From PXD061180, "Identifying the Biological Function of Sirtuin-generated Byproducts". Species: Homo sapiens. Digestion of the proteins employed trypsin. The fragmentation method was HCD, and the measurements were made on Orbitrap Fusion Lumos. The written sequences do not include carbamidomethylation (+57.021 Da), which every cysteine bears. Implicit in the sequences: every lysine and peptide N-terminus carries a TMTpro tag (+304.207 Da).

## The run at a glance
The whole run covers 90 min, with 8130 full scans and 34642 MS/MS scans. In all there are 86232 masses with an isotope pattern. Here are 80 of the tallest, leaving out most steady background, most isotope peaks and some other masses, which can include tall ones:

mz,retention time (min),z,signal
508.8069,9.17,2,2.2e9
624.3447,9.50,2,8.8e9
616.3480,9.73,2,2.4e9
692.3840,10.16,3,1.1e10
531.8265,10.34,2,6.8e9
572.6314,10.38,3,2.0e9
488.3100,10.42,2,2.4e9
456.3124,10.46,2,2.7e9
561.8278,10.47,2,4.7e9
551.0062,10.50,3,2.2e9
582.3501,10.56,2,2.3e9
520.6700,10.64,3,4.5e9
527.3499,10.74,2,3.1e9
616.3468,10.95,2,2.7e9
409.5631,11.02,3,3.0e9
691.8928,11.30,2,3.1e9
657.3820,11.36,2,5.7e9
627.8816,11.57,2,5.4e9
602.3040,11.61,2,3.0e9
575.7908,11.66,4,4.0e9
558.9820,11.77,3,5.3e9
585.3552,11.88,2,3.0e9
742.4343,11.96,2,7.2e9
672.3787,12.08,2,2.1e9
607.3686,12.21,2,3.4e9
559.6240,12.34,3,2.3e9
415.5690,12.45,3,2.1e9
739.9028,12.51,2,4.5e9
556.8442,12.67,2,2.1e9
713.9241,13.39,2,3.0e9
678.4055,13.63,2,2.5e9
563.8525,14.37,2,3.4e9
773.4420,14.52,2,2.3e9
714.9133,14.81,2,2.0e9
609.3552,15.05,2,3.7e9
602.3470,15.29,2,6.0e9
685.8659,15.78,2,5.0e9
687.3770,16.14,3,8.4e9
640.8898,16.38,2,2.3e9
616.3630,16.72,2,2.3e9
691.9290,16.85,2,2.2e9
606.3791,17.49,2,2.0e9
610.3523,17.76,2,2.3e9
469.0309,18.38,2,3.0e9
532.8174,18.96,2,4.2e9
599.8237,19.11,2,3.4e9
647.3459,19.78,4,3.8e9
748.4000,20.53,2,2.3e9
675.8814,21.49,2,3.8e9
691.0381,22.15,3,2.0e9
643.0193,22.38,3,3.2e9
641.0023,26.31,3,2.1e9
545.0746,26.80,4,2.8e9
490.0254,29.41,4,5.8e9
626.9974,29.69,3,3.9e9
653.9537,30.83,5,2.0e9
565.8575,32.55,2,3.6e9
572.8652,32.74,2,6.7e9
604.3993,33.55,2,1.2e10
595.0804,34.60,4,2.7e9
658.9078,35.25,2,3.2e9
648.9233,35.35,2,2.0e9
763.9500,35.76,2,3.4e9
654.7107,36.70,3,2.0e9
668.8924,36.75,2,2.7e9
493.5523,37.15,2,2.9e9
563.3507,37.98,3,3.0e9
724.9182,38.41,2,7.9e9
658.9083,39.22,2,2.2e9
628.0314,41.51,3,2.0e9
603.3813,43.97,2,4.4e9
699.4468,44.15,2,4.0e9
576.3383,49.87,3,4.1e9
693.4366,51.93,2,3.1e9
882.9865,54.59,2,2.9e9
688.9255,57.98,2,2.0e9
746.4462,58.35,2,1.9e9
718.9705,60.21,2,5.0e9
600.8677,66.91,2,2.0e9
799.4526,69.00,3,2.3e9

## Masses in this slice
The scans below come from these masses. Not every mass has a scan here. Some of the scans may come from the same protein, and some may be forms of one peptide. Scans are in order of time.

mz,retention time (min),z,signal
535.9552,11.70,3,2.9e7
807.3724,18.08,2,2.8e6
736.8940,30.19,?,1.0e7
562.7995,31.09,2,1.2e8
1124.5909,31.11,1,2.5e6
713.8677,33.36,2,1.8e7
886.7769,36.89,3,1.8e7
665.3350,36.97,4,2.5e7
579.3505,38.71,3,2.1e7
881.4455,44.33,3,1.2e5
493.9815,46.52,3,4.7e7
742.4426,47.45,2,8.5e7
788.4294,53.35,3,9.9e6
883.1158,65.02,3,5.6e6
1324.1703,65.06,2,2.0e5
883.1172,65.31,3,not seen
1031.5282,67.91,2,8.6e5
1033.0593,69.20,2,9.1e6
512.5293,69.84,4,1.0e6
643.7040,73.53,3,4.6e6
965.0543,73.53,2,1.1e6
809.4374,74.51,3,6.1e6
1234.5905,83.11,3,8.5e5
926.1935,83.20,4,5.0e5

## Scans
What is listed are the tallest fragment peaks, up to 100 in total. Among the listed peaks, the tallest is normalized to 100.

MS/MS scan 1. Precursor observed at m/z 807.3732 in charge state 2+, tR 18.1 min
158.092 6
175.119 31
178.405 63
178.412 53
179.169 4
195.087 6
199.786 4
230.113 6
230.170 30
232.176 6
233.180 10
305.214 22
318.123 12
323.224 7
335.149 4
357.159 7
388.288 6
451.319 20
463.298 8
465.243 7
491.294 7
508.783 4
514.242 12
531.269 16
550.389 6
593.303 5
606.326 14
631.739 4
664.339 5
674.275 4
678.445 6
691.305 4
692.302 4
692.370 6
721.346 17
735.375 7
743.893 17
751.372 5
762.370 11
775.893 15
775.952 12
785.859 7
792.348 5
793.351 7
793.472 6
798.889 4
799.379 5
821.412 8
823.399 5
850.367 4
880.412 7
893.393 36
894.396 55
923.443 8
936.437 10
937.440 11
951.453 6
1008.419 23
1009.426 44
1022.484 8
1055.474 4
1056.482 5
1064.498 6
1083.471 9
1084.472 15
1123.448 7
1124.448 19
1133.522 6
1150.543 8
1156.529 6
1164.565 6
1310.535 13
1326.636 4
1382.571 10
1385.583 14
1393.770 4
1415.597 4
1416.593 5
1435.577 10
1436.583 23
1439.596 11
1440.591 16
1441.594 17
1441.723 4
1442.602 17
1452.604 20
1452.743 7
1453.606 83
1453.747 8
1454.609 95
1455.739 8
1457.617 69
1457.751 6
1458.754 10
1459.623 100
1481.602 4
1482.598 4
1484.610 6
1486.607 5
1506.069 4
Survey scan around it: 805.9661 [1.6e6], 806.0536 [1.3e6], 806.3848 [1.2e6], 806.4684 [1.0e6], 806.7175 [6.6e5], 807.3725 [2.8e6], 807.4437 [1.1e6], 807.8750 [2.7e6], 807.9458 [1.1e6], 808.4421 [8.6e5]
Assigned peaks: 175.119 [y1], 335.149 [y2], 531.269 [y4], 691.305 [y5], 792.348 [y6], 893.393 [y7], 1008.419 [y8], 1123.448 [y9], 491.294 [b1], 721.346 [b3], 923.443 [b5], 1083.471 [b6], 158.092 [y1-NH3], 318.123 [y2-NH3], 514.242 [y4-NH3], 674.275 [y5-NH3], 463.298 [a1], 1055.474 [a6], 305.214 [tag ion], 1056.482 [a6 iso1]
Shortlist:
1. WDDTTCPVCR (firm)

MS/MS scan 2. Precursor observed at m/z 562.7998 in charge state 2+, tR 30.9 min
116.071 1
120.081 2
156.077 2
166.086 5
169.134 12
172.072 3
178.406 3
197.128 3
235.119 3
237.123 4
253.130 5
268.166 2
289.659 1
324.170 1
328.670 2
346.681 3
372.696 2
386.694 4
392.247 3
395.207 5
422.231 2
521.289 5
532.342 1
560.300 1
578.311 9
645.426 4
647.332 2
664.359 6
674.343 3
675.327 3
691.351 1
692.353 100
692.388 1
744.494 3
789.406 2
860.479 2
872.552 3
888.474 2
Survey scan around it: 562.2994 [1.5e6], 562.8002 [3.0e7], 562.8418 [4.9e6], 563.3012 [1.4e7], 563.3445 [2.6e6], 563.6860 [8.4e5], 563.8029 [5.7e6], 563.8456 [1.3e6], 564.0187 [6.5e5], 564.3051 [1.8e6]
Assigned peaks: 166.086 [y1], 237.123 [y2], 392.247 [b1], 521.289 [b2], 578.311 [b3], 692.353 [b4], 789.406 [b5], 888.474 [b6], 560.300 [b3-H2O], 674.343 [b4-H2O], 675.327 [b4-NH3], 664.359 [a4], 860.479 [a6], 169.134 [int PV-CO], 172.072 [int GN], 197.128 [int PV], 268.166 [int PVA], 120.081 [F immonium]
Shortlist:
1. SEGNPVAF (firm)

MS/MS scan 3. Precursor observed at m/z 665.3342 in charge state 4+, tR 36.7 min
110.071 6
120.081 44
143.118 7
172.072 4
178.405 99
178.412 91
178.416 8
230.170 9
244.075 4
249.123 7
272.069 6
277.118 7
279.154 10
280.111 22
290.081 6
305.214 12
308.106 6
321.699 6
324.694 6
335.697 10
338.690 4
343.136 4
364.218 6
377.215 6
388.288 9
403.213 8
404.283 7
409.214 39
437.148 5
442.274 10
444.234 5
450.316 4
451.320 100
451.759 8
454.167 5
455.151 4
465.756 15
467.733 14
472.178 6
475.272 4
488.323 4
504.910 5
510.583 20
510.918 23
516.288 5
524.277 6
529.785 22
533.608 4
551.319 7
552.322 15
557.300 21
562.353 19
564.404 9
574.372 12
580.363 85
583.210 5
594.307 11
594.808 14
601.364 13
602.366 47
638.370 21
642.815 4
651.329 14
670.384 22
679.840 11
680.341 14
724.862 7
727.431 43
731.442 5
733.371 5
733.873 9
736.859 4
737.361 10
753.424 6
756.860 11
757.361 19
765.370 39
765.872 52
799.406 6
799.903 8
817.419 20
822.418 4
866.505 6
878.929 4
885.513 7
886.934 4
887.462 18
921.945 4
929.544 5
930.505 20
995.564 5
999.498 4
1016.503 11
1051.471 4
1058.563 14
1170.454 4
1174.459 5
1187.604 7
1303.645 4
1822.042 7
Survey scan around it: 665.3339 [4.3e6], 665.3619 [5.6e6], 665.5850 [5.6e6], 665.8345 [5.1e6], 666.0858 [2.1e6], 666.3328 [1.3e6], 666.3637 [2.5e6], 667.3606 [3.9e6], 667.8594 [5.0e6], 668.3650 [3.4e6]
Assigned peaks: 451.320 [y1], 580.363 [y2], 727.431 [y3], 364.218 [y3^2+], 887.462 [y4], 444.234 [y4^2+], 1016.503 [y5], 442.274 [b1], 557.300 [b2], 279.154 [b2^2+], 670.384 [b3], 335.697 [b3^2+], 817.419 [b4], 409.214 [b4^2+], 930.505 [b5], 465.756 [b5^2+], 1058.563 [b6], 529.785 [b6^2+], 1187.604 [b7], 594.307 [b7^2+], 651.329 [b8^2+], 679.840 [b9^2+], 736.859 [b10^2+], 765.370 [b11^2+], 562.353 [y2-H2O], 753.424 [b4-CH4SO], 799.406 [b4-H2O], 866.505 [b5-CH4SO], 642.815 [b8-NH3^2+], 756.860 [b11-NH3^2+], 172.072 [int NG], 249.123 [int FE-CO], 272.069 [int EC-H2O], 277.118 [int FE], 280.111 [int CF-CO], 290.081 [int EC], 308.106 [int CF], 343.136 [int NGNG], 437.148 [int ECF], 110.071 [H immonium], 120.081 [F immonium], 305.214 [tag ion], 594.808 [b7^2+ iso1], 680.341 [b9^2+ iso1], 757.361 [b11-NH3^2+ iso1], 765.872 [b11^2+ iso1]
Shortlist:
1. HDIM(ox)IQENGNGLECFEK (firm)

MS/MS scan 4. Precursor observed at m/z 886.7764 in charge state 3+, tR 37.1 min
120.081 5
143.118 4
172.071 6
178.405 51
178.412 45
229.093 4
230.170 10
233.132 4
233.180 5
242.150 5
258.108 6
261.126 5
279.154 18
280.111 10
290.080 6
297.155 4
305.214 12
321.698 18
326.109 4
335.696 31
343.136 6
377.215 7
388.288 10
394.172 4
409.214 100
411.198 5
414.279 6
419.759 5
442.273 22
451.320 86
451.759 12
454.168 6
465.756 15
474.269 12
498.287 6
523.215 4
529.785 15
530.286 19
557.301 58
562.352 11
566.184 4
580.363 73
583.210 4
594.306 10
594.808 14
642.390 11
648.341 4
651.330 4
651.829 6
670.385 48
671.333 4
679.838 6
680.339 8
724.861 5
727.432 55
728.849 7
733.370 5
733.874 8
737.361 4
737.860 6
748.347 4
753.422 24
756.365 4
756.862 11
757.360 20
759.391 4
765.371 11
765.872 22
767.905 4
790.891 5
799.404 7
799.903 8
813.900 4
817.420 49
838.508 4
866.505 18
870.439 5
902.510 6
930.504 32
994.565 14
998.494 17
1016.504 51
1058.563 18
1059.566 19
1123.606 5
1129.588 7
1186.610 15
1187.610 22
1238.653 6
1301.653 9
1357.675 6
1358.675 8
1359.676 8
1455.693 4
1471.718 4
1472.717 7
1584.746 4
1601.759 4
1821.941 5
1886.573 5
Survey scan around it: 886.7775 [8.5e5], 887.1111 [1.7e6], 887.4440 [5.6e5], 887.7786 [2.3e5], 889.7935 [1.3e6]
Same neutral mass as scan 3, at another charge and at about the same time. Shared peaks include that scan's b7^2+, b8^2+, b9^2+, b11^2+, y1, y2, y3 and y5.
Assigned peaks: 451.320 [y1], 580.363 [y2], 727.432 [y3], 1016.504 [y5], 1129.588 [y6], 1186.610 [y7], 1357.675 [y9], 1471.718 [y10], 442.273 [b1], 557.301 [b2], 279.154 [b2^2+], 670.385 [b3], 335.696 [b3^2+], 817.420 [b4], 409.214 [b4^2+], 930.504 [b5], 465.756 [b5^2+], 1058.563 [b6], 529.785 [b6^2+], 1187.610 [b7], 594.306 [b7^2+], 1301.653 [b8], 651.330 [b8^2+], 1358.675 [b9], 679.838 [b9^2+], 1472.717 [b10], 765.371 [b11^2+], 562.352 [y2-H2O], 870.439 [y4-NH3], 998.494 [y5-H2O], 753.422 [b4-CH4SO], 799.404 [b4-H2O], 866.505 [b5-CH4SO], 994.565 [b6-CH4SO], 1123.606 [b7-CH4SO], 1455.693 [b10-NH3], 756.365 [b11-H2O^2+], 756.862 [b11-NH3^2+], 414.279 [a1], 642.390 [a3], 902.510 [a5], 172.071 [int NG], 229.093 [int GNG], 233.132 [int IM(ox)-CO], 242.150 [int IQ], 258.108 [int QE], 261.126 [int IM(ox)], 290.080 [int EC], 343.136 [int NGNG], 120.081 [F immonium], 305.214 [tag ion], 530.286 [b6^2+ iso1], 594.808 [b7^2+ iso1], 651.829 [b8^2+ iso1], 680.339 [b9^2+ iso1], 1059.566 [b6 iso1], 1359.676 [b9 iso1]
Shortlist:
1. HDIM(ox)IQENGNGLECFEK (firm)

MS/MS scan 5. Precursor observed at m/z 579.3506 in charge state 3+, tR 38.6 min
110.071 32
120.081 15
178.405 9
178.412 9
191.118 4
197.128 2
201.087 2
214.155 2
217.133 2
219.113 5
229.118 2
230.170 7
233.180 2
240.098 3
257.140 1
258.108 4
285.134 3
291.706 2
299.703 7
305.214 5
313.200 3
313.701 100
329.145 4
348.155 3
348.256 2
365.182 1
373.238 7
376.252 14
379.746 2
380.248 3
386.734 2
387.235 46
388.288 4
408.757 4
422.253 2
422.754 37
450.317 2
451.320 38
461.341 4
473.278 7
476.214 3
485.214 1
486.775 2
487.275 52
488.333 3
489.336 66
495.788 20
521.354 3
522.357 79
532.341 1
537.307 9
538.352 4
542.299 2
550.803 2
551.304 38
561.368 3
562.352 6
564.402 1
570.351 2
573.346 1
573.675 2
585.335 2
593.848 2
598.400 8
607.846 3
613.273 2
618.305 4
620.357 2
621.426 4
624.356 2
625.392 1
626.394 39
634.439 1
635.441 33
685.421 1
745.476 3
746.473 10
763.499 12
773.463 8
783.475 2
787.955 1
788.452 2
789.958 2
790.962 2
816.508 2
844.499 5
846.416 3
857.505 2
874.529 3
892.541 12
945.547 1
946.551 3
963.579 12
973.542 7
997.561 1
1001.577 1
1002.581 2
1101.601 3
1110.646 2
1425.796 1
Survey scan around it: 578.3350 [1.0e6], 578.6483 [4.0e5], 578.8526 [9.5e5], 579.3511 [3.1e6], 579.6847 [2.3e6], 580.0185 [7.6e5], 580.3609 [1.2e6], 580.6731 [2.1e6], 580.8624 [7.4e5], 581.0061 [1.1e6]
Assigned peaks: 451.320 [y1], 522.357 [y2], 635.441 [y3], 763.499 [y4], 892.541 [y5], 963.579 [y6], 1110.646 [y7], 624.356 [y8^2+], 376.252 [b1], 489.336 [b2], 626.394 [b3], 313.701 [b3^2+], 773.463 [b4], 387.235 [b4^2+], 844.499 [b5], 422.754 [b5^2+], 973.542 [b6], 487.275 [b6^2+], 1101.601 [b7], 551.304 [b7^2+], 607.846 [b8^2+], 746.473 [y4-NH3], 874.529 [y5-H2O], 946.551 [y6-NH3], 542.299 [b7-H2O^2+], 348.256 [a1], 461.341 [a2], 598.400 [a3], 816.508 [a5], 945.547 [a6], 573.346 [parent-H2O^3+], 573.675 [parent-NH3^3+], 191.118 [int FA-CO], 201.087 [int AE], 219.113 [int FA], 240.098 [int EQ-H2O], 257.140 [int HF-CO], 258.108 [int EQ], 285.134 [int HF], 329.145 [int AEQ], 348.155 [int FAE], 476.214 [int FAEQ], 485.214 [int HFAE], 110.071 [H immonium], 120.081 [F immonium], 305.214 [tag ion]
Shortlist:
1. AIHFAEQIAK (firm)

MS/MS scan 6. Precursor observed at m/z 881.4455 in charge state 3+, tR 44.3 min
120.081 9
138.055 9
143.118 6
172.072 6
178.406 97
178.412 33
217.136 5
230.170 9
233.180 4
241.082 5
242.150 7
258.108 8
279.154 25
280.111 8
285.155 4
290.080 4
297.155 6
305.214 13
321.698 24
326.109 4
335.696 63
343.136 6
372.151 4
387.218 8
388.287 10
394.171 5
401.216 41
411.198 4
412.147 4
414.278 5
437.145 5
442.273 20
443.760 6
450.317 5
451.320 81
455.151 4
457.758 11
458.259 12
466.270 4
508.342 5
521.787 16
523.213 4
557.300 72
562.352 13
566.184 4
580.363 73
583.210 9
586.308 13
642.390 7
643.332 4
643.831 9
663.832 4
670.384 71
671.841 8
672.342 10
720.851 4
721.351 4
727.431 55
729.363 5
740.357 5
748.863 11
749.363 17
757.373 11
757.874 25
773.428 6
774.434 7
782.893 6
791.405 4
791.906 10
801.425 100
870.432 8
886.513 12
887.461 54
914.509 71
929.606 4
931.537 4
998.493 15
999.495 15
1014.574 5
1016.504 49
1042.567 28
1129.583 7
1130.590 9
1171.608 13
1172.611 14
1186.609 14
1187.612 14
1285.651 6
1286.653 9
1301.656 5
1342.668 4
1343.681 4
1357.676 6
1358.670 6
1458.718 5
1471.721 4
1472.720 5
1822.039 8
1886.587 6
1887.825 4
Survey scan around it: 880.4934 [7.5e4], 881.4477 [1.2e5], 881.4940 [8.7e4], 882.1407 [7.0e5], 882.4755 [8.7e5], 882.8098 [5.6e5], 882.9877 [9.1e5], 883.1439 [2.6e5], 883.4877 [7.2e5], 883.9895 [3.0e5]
Against scan 4, the neutral mass is about 15.99 Da lighter. Shared peaks include scan 4's y1, y2, y3, y5, y6, y7, y9 and y10. Moved by the same mass, divided by the ion's charge: scan 4's b4 to 801.425, b4^2+ to 401.216, b5 to 914.509, b5^2+ to 457.758, b6 to 1042.567.
Assigned peaks: 451.320 [y1], 580.363 [y2], 727.431 [y3], 887.461 [y4], 1016.504 [y5], 1129.583 [y6], 1186.609 [y7], 1357.676 [y9], 1471.721 [y10], 442.273 [b1], 557.300 [b2], 279.154 [b2^2+], 670.384 [b3], 335.696 [b3^2+], 801.425 [b4], 401.216 [b4^2+], 914.509 [b5], 457.758 [b5^2+], 1042.567 [b6], 521.787 [b6^2+], 1171.608 [b7], 586.308 [b7^2+], 1285.651 [b8], 643.332 [b8^2+], 1342.668 [b9], 671.841 [b9^2+], 757.373 [b11^2+], 562.352 [y2-H2O], 870.432 [y4-NH3], 998.493 [y5-H2O], 748.863 [b11-NH3^2+], 414.278 [a1], 642.390 [a3], 773.428 [a4], 886.513 [a5], 1014.574 [a6], 172.072 [int NG], 242.150 [int IQ], 258.108 [int QE], 285.155 [int NGL], 290.080 [int EC], 343.136 [int NGNG], 372.151 [int QEN], 120.081 [F immonium], 305.214 [tag ion], 458.259 [b5^2+ iso1], 672.342 [b9^2+ iso1], 749.363 [b11-NH3^2+ iso1], 999.495 [y5-H2O iso1], 1130.590 [y6 iso1], 1172.611 [b7 iso1], 1187.612 [y7 iso1], 1286.653 [b8 iso1], 1343.681 [b9 iso1], 1358.670 [y9 iso1], 1472.720 [y10 iso1]
Shortlist:
1. HDIMIQENGNGLECFEK (firm)

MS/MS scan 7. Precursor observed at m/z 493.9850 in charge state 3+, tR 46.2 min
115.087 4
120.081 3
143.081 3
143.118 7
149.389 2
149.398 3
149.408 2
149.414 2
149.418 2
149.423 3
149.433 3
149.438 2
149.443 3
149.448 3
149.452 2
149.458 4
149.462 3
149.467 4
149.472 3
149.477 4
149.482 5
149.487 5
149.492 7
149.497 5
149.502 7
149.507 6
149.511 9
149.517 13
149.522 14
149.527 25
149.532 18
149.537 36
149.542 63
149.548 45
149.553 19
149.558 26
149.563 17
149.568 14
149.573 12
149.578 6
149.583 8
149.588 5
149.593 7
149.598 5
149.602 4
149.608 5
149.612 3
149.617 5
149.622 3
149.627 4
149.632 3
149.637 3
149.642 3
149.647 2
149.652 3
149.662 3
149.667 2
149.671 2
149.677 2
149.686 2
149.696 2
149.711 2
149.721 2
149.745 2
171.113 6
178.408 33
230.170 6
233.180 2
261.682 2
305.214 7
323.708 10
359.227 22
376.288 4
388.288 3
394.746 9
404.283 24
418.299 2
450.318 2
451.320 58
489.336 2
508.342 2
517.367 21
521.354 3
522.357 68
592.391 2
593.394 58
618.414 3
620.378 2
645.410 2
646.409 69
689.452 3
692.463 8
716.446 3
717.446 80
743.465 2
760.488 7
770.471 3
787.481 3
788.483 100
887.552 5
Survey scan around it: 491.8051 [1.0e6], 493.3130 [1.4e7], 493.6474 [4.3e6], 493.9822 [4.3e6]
Assigned peaks: 451.320 [y1], 522.357 [y2], 261.682 [y2^2+], 593.394 [y3], 692.463 [y4], 404.283 [b1], 517.367 [b2], 646.409 [b3], 717.446 [b4], 788.483 [b5], 887.552 [b6], 770.471 [b5-H2O], 376.288 [a1], 618.414 [a3], 689.452 [a4], 760.488 [a5], 115.087 [int AA-CO], 143.081 [int AA], 143.118 [int AV-CO], 171.113 [int AV], 305.214 [tag ion]
Shortlist:
1. VLEAAVAAK (firm)

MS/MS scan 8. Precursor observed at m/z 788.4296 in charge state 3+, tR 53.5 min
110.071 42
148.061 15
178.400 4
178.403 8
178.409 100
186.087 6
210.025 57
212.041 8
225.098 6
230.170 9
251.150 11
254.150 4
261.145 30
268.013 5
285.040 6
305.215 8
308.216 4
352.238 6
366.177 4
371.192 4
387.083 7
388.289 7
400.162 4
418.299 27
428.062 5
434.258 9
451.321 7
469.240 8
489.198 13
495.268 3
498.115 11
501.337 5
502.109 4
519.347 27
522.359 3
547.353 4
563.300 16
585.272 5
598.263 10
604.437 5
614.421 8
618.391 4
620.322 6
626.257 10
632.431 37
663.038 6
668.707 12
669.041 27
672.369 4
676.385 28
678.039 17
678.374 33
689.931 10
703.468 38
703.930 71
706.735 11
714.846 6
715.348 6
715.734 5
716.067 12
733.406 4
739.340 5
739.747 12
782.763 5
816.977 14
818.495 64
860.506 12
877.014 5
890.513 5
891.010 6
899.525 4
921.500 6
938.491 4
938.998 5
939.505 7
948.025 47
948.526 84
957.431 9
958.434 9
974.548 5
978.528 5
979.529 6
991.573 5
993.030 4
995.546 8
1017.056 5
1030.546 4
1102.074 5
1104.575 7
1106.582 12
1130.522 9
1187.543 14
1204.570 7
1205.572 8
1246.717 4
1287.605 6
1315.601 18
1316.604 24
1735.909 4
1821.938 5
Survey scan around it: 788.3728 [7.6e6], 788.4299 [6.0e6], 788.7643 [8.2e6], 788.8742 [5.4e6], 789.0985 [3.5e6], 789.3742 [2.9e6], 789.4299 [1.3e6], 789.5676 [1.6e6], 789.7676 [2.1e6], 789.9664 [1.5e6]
Assigned peaks: 148.061 [y1], 469.240 [y4], 957.431 [y8], 434.258 [b1], 563.300 [b2], 676.385 [b3], 860.506 [b5], 974.548 [b6], 703.930 [b7^2+], 816.977 [b9^2+], 890.513 [b10^2+], 948.025 [b11^2+], 939.505 [b11-NH3^2+], 782.763 [parent-NH3^3+], 366.177 [int DHL], 400.162 [int FDH], 489.198 [int PEFD], 618.391 [int ANK], 626.257 [int PEFDH], 739.340 [int PEFDHL], 110.071 [H immonium], 305.215 [tag ion], 891.010 [b10^2+ iso1], 948.526 [b11^2+ iso1], 958.434 [y8 iso1]
Shortlist:
1. EELIANKPEFDHLAE (firm)

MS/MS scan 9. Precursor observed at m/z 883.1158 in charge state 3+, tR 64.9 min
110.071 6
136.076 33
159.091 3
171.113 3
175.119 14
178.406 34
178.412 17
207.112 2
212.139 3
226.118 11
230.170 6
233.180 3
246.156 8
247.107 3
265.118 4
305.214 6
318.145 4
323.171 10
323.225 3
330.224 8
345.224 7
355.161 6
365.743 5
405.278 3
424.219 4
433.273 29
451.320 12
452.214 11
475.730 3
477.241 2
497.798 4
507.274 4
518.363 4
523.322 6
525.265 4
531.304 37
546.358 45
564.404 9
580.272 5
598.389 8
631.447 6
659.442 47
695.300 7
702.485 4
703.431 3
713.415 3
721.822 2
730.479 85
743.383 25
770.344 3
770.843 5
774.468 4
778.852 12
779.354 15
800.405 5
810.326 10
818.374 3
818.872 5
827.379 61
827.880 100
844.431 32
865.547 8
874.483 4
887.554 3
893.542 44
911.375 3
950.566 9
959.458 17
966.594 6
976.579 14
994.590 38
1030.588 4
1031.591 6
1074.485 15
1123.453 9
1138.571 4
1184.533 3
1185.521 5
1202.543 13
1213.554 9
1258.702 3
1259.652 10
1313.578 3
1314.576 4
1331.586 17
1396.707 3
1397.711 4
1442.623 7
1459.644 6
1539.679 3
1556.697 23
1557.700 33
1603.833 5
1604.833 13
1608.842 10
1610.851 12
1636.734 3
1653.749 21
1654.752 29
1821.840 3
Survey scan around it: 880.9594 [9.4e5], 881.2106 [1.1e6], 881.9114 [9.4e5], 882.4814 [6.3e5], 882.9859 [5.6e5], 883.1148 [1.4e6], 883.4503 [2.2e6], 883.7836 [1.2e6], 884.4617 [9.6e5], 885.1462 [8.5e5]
Assigned peaks: 175.119 [y1], 246.156 [y2], 345.224 [y3], 531.304 [y4], 743.383 [y6], 844.431 [y7], 959.458 [y8], 1074.485 [y9], 1202.543 [y10], 1331.586 [y11], 1459.644 [y12], 1556.697 [y13], 778.852 [y13^2+], 1653.749 [y14], 827.379 [y14^2+], 433.273 [b1], 546.358 [b2], 659.442 [b3], 730.479 [b4], 893.542 [b5], 994.590 [b6], 1184.533 [y10-H2O], 1185.521 [y10-NH3], 1313.578 [y11-H2O], 1442.623 [y12-NH3], 1539.679 [y13-NH3], 770.344 [y13-NH3^2+], 1636.734 [y14-NH3], 818.374 [y14-H2O^2+], 818.872 [y14-NH3^2+], 976.579 [b6-H2O], 405.278 [a1], 518.363 [a2], 631.447 [a3], 702.485 [a4], 865.547 [a5], 966.594 [a6], 171.113 [int VA], 226.118 [int PQ], 247.107 [int YT-H2O], 265.118 [int YT], 323.171 [int PPQ], 355.161 [int PQE], 424.219 [int TPPQ], 452.214 [int PPQE], 580.272 [int PPQEQ], 695.300 [int PPQEQD], 136.076 [Y immonium], 159.091 [W immonium], 305.214 [tag ion], 770.843 [y13-NH3^2+ iso1], 779.354 [y13^2+ iso1], 827.880 [y14^2+ iso1], 1314.576 [y11-H2O iso1], 1557.700 [y13 iso1], 1654.752 [y14 iso1]
Shortlist:
1. QLLAYTPPQEQDDTPDWVAR (firm)

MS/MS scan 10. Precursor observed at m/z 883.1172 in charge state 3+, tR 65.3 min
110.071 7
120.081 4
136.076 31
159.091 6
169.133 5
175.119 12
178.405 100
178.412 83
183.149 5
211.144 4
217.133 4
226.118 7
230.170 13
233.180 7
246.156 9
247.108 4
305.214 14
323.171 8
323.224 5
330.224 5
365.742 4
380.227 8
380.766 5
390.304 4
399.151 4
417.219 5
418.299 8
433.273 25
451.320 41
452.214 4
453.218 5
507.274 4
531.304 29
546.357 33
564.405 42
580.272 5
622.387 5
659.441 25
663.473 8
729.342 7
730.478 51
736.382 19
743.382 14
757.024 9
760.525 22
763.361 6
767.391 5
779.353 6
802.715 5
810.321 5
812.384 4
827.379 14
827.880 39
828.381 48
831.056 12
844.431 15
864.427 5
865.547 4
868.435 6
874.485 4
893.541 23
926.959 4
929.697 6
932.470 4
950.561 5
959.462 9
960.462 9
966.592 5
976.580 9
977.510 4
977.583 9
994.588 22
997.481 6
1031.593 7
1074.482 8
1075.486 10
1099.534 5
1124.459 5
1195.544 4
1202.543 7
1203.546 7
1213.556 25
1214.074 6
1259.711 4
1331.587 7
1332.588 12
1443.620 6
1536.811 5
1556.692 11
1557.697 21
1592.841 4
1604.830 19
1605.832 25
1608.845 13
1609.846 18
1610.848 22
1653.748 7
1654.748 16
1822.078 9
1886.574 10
Same precursor as scan 9 and at about the same time. Recurring here: scan 9's y7, y8, y9, y10, y11, y13, y14 and y14^2+.
Assigned peaks: 175.119 [y1], 246.156 [y2], 531.304 [y4], 743.382 [y6], 844.431 [y7], 959.462 [y8], 1074.482 [y9], 1202.543 [y10], 1331.587 [y11], 1556.692 [y13], 1653.748 [y14], 827.379 [y14^2+], 433.273 [b1], 546.357 [b2], 659.441 [b3], 730.478 [b4], 893.541 [b5], 994.588 [b6], 976.580 [b6-H2O], 865.547 [a5], 966.592 [a6], 323.171 [int PPQ], 452.214 [int PPQE], 580.272 [int PPQEQ], 136.076 [Y immonium], 159.091 [W immonium], 305.214 [tag ion], 960.462 [y8 iso1], 977.583 [b6-H2O iso1], 1075.486 [y9 iso1], 1203.546 [y10 iso1]
Shortlist:
1. QLLAYTPPQEQDDTPDWVAR (firm)

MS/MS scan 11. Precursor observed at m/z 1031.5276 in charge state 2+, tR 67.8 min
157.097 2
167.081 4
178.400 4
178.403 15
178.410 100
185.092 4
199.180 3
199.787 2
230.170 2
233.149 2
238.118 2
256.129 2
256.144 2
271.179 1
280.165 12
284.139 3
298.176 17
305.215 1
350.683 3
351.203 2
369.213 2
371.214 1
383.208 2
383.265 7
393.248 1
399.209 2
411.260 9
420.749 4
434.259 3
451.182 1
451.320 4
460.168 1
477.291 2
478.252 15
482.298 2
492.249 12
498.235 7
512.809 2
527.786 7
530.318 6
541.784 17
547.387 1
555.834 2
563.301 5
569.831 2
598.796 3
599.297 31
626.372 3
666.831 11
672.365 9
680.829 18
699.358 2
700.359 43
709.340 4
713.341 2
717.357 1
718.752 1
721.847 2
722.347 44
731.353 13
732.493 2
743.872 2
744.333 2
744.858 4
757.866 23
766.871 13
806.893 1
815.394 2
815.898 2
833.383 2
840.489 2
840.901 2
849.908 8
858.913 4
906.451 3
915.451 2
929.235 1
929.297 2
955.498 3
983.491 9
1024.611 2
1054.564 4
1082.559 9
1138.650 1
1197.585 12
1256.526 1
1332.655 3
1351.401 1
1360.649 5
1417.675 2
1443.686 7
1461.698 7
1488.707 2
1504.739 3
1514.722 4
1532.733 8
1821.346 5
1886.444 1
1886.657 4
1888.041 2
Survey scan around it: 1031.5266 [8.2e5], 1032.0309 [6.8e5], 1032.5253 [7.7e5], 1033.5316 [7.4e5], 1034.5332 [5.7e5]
Assigned peaks: 233.149 [y2], 530.318 [y5], 434.259 [b1], 563.301 [b2], 700.359 [b3], 983.491 [b5], 1082.559 [b6], 1197.585 [b7], 599.297 [b7^2+], 1360.649 [b8], 680.829 [b8^2+], 1461.698 [b9], 731.353 [b9^2+], 1532.733 [b10], 766.871 [b10^2+], 815.394 [b11^2+], 858.913 [b12^2+], 915.451 [b13^2+], 1443.686 [b9-H2O], 722.347 [b9-H2O^2+], 1514.722 [b10-H2O], 757.866 [b10-H2O^2+], 849.908 [b12-H2O^2+], 906.451 [b13-H2O^2+], 672.365 [a3], 955.498 [a5], 1054.564 [a6], 1332.655 [a8], 1504.739 [a10], 157.097 [int PS-CO], 167.081 [int PS-H2O], 185.092 [int PS], 238.118 [int APS-H2O], 256.129 [int APS], 256.144 [int PW-CO], 280.165 [int PSL-H2O], 284.139 [int PW], 298.176 [int PSL], 369.213 [int APSL], 383.208 [int PWV], 411.260 [int PSLI], 451.182 [int DYTA], 498.235 [int PWVD], 305.215 [tag ion], 815.898 [b11^2+ iso1]
Shortlist:
1. EEHPWVDYTAPSLIT (firm)

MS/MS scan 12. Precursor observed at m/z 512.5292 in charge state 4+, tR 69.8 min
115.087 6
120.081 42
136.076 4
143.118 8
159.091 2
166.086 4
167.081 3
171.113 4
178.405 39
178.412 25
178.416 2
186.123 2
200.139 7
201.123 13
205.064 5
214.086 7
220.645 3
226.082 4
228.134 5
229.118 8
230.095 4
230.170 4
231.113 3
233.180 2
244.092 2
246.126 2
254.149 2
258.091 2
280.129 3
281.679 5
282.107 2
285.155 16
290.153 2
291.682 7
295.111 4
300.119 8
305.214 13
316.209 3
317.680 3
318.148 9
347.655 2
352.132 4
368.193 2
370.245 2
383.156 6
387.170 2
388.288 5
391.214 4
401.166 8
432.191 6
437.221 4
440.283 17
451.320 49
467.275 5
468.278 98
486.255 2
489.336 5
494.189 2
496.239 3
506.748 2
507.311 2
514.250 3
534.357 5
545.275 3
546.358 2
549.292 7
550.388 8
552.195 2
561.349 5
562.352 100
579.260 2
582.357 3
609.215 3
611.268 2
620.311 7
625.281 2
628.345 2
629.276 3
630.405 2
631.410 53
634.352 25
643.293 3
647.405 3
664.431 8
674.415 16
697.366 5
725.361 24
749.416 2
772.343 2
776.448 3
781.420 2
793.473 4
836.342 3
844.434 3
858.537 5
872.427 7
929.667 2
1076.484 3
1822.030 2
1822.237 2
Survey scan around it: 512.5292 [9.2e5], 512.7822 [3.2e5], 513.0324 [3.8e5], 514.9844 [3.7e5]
Assigned peaks: 451.320 [y1], 534.357 [y2], 631.410 [y3], 316.209 [y3^2+], 858.537 [y5], 468.278 [b1], 725.361 [b3], 872.427 [b4], 1076.484 [b6], 781.420 [y11-H2O^2+], 440.283 [a1], 697.366 [a3], 844.434 [a4], 285.155 [int GIN], 318.148 [int M(ox)GI], 352.132 [int FM(ox)G], 432.191 [int M(ox)GIN], 552.195 [int PCFM(ox)], 609.215 [int PCFM(ox)G], 120.081 [F immonium], 136.076 [Y immonium], 305.214 [tag ion]
Shortlist:
1. YPCFM(ox)GINIPT(-h2o)K (good)

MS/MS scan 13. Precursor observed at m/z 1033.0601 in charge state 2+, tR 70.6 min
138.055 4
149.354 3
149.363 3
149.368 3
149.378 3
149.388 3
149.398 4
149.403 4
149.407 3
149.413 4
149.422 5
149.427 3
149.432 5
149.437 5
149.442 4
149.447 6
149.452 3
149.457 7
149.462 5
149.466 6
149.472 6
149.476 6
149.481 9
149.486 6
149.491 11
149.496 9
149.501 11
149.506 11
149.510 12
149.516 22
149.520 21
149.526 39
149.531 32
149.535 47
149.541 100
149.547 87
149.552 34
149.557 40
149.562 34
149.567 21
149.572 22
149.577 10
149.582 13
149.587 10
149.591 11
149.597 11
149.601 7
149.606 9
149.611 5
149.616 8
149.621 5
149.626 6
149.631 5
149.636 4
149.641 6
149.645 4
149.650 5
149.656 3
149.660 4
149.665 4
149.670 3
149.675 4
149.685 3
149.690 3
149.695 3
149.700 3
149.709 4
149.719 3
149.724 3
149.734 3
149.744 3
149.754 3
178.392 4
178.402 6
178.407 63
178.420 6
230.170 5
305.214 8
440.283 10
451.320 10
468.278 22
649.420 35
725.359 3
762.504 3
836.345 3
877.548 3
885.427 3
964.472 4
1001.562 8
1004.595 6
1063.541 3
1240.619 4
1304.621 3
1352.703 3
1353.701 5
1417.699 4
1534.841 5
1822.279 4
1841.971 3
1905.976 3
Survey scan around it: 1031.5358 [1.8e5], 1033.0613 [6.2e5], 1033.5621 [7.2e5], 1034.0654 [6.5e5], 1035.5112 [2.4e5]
Against scan 12, this peptide measures about 18.02 Da heavier. Shared peaks include scan 12's b1, b3 and y1. Moved by the same mass: that scan's y3 to 649.420.
Assigned peaks: 451.320 [y1], 649.420 [y3], 762.504 [y4], 468.278 [b1], 725.359 [b3], 1352.703 [b9-CH4SO], 440.283 [a1], 305.214 [tag ion], 1353.701 [b9-CH4SO iso1]
Shortlist:
1. YPCFM(ox)GINIPTK (good)

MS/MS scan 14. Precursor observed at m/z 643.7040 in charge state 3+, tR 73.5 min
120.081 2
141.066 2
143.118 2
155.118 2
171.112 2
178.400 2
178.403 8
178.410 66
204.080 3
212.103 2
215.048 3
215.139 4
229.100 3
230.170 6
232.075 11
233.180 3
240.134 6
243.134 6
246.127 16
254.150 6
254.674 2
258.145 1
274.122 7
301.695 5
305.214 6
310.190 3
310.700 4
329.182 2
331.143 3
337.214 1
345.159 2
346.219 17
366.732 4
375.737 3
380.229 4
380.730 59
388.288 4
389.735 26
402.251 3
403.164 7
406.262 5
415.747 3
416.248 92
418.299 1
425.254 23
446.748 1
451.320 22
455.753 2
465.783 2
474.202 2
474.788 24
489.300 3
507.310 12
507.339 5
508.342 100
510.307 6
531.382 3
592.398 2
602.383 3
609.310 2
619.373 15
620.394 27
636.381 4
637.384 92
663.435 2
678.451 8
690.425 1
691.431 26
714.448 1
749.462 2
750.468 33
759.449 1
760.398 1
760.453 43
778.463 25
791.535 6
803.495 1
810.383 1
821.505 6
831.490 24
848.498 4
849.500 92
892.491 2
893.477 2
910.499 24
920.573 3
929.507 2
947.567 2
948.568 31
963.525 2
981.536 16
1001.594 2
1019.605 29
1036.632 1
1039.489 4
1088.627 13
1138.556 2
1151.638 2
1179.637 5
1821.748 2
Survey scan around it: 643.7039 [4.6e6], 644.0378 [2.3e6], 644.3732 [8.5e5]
Assigned peaks: 451.320 [y1], 508.342 [y2], 254.674 [y2^2+], 637.384 [y3], 750.468 [y4], 375.737 [y4^2+], 910.499 [y5], 455.753 [y5^2+], 981.536 [y6], 1151.638 [y8], 406.262 [b1], 507.310 [b2], 620.394 [b3], 691.431 [b4], 778.463 [b5], 849.500 [b6], 948.568 [b7], 1019.605 [b8], 1179.637 [b9], 619.373 [y3-H2O], 310.190 [y3-H2O^2+], 366.732 [y4-H2O^2+], 892.491 [y5-H2O], 893.477 [y5-NH3], 446.748 [y5-H2O^2+], 963.525 [y6-H2O], 489.300 [b2-H2O], 602.383 [b3-H2O], 760.453 [b5-H2O], 831.490 [b6-H2O], 1001.594 [b8-H2O], 592.398 [a3], 663.435 [a4], 821.505 [a6], 920.573 [a7], 143.118 [int AV-CO], 171.112 [int AV], 204.080 [int AC-CO], 215.139 [int TL], 232.075 [int AC], 240.134 [int SAV-H2O], 243.134 [int LE], 246.127 [int CL-CO], 258.145 [int SAV], 274.122 [int CL], 329.182 [int ASAV], 331.143 [int VAC], 345.159 [int ACL], 403.164 [int CLE], 474.202 [int ACLE], 305.214 [tag ion]
Shortlist:
1. TTLASAVACLEGK (firm)

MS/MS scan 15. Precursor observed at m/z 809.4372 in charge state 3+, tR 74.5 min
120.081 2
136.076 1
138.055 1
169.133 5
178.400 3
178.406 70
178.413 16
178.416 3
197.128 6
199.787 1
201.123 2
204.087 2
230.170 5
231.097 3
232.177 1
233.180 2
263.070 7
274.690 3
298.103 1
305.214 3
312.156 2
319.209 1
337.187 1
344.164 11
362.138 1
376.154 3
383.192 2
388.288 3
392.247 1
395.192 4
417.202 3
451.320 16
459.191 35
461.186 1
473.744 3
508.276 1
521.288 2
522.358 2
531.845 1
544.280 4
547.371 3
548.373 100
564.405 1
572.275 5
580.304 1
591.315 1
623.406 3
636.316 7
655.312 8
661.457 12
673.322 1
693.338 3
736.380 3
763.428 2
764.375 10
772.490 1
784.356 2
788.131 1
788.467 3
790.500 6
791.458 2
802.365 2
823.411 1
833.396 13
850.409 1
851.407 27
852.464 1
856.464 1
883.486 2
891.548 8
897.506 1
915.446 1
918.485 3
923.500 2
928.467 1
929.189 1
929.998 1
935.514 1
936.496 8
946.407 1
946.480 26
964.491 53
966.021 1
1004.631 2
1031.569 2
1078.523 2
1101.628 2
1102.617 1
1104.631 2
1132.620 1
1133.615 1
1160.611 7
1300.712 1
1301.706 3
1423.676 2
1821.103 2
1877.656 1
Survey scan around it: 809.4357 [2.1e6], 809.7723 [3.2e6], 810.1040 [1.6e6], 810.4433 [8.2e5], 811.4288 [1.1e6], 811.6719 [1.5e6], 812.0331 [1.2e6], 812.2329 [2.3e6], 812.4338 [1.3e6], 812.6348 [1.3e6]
Assigned peaks: 451.320 [y1], 548.373 [y2], 274.690 [y2^2+], 661.457 [y3], 790.500 [y4], 891.548 [y5], 1004.631 [y6], 392.247 [b1], 521.288 [b2], 636.316 [b3], 693.338 [b4], 764.375 [b5], 851.407 [b6], 964.491 [b7], 1160.611 [b9], 772.490 [y4-H2O], 833.396 [b6-H2O], 946.480 [b7-H2O], 736.380 [a5], 823.411 [a6], 936.496 [a7], 1132.620 [a9], 169.133 [int PV-CO], 197.128 [int PV], 201.123 [int SL], 231.097 [int TE], 263.070 [int M(ox)D], 344.164 [int PVM(ox)], 362.138 [int VM(ox)D], 376.154 [int M(ox)DL], 459.191 [int PVM(ox)D], 572.275 [int PVM(ox)DL], 673.322 [int PVM(ox)DLT], 305.214 [tag ion], 1133.615 [a9 iso1]
Shortlist:
1. SEDGASLPVM(ox)DLTELPK (firm)

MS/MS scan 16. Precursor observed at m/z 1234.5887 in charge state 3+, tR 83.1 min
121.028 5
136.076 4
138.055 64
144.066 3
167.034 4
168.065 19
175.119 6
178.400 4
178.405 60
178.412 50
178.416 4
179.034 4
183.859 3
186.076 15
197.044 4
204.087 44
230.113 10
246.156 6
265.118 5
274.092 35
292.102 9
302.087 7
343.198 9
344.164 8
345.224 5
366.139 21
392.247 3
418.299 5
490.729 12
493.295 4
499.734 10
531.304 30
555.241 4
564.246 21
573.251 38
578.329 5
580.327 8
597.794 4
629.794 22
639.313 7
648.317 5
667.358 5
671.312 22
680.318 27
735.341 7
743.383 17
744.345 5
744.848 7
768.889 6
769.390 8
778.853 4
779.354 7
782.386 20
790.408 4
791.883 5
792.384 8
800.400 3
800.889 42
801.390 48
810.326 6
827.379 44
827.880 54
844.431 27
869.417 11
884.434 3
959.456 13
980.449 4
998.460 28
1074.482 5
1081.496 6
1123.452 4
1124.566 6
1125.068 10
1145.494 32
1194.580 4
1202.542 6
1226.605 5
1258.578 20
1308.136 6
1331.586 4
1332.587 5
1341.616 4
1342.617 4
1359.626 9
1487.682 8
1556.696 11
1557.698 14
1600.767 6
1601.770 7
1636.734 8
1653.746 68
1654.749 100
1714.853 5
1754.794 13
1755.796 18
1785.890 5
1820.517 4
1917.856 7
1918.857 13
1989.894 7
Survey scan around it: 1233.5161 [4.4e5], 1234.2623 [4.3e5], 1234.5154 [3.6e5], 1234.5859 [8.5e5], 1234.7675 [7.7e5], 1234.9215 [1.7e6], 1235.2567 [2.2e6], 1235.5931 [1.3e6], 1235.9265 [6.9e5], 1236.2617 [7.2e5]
Against scan 10, the neutral mass is about 1054.41 Da heavier. Recurring here: that scan's y7, y8, y9, y10, y11, y13, y14 and y14^2+. Shifted by that mass: scan 10's b1 to 1487.682 (b11 here), b2 to 1600.767 (b12 here).
Assigned peaks: 175.119 [y1], 246.156 [y2], 345.224 [y3], 531.304 [y4], 743.383 [y6], 844.431 [y7], 959.456 [y8], 1074.482 [y9], 1202.542 [y10], 1331.586 [y11], 1556.696 [y13], 778.853 [y13^2+], 1653.746 [y14], 827.379 [y14^2+], 1754.794 [y15], 1917.856 [y16], 392.247 [b1], 493.295 [b2], 580.327 [b3], 667.358 [b4], 782.386 [b5], 869.417 [b6], 998.460 [b7], 1145.494 [b8], 1258.578 [b9], 1359.626 [b10], 1487.682 [b11], 1600.767 [b12], 1636.734 [y14-NH3], 980.449 [b7-H2O], 1081.496 [b8-CH4SO], 1194.580 [b9-CH4SO], 1341.616 [b10-H2O], 343.198 [int ITQ], 136.076 [Y immonium], 779.354 [y13^2+ iso1], 827.880 [y14^2+ iso1], 1332.587 [y11 iso1], 1342.617 [b10-H2O iso1], 1557.698 [y13 iso1], 1601.770 [b12 iso1], 1654.749 [y14 iso1], 1755.796 [y15 iso1], 1918.857 [y16 iso1]
Shortlist:
1. STSSDSEM(ox)ITQLLAYTPPQEQDDTPDWVAR (firm)

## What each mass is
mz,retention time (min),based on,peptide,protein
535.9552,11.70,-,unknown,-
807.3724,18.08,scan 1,WDDTTCPVCR,BRAP
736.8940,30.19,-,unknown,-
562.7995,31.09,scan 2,SEGNPVAF,PPAT
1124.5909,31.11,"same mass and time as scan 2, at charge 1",SEGNPVAF,PPAT
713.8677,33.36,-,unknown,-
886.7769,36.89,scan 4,HDIM(ox)IQENGNGLECFEK,PPAT
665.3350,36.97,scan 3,HDIM(ox)IQENGNGLECFEK,PPAT
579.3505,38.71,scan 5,AIHFAEQIAK,RTCA
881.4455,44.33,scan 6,HDIMIQENGNGLECFEK,PPAT
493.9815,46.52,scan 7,VLEAAVAAK,EIF2B1
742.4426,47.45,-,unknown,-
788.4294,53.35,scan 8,EELIANKPEFDHLAE,PPAT
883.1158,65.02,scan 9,QLLAYTPPQEQDDTPDWVAR,PPAT
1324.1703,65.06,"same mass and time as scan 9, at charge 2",QLLAYTPPQEQDDTPDWVAR,PPAT
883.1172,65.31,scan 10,QLLAYTPPQEQDDTPDWVAR,PPAT
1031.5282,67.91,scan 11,EEHPWVDYTAPSLIT,EIF2B1
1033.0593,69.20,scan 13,YPCFM(ox)GINIPTK,PPAT
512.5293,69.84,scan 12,YPCFM(ox)GINIPT(-h2o)K,PPAT
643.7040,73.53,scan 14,TTLASAVACLEGK,BRAP
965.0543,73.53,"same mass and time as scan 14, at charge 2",TTLASAVACLEGK,BRAP
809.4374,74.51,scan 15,SEDGASLPVM(ox)DLTELPK,BRAP
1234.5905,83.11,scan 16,STSSDSEM(ox)ITQLLAYTPPQEQDDTPDWVAR,PPAT
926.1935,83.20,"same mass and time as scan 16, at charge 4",STSSDSEM(ox)ITQLLAYTPPQEQDDTPDWVAR,PPAT

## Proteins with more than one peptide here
- Scans 1, 14 and 15: 3 peptides of BRCA1-associated protein (BRAP, Q7Z569). These scans cover residues 39-51, 247-263 and 295-304 of its 592 residues.
- Scans 2, 3, 4, 6, 8, 9, 10, 12, 13 and 16: 6 peptides of Amidophosphoribosyltransferase (PPAT, Q06203). These scans cover residues 143-172, 272-279, 424-450 and 483-499 of its 517 residues.
- Scans 7 and 11: 2 peptides of Translation initiation factor eIF2B subunit alpha (EIF2B1, Q14232). These scans cover residues 137-145 and 268-282 of its 305 residues.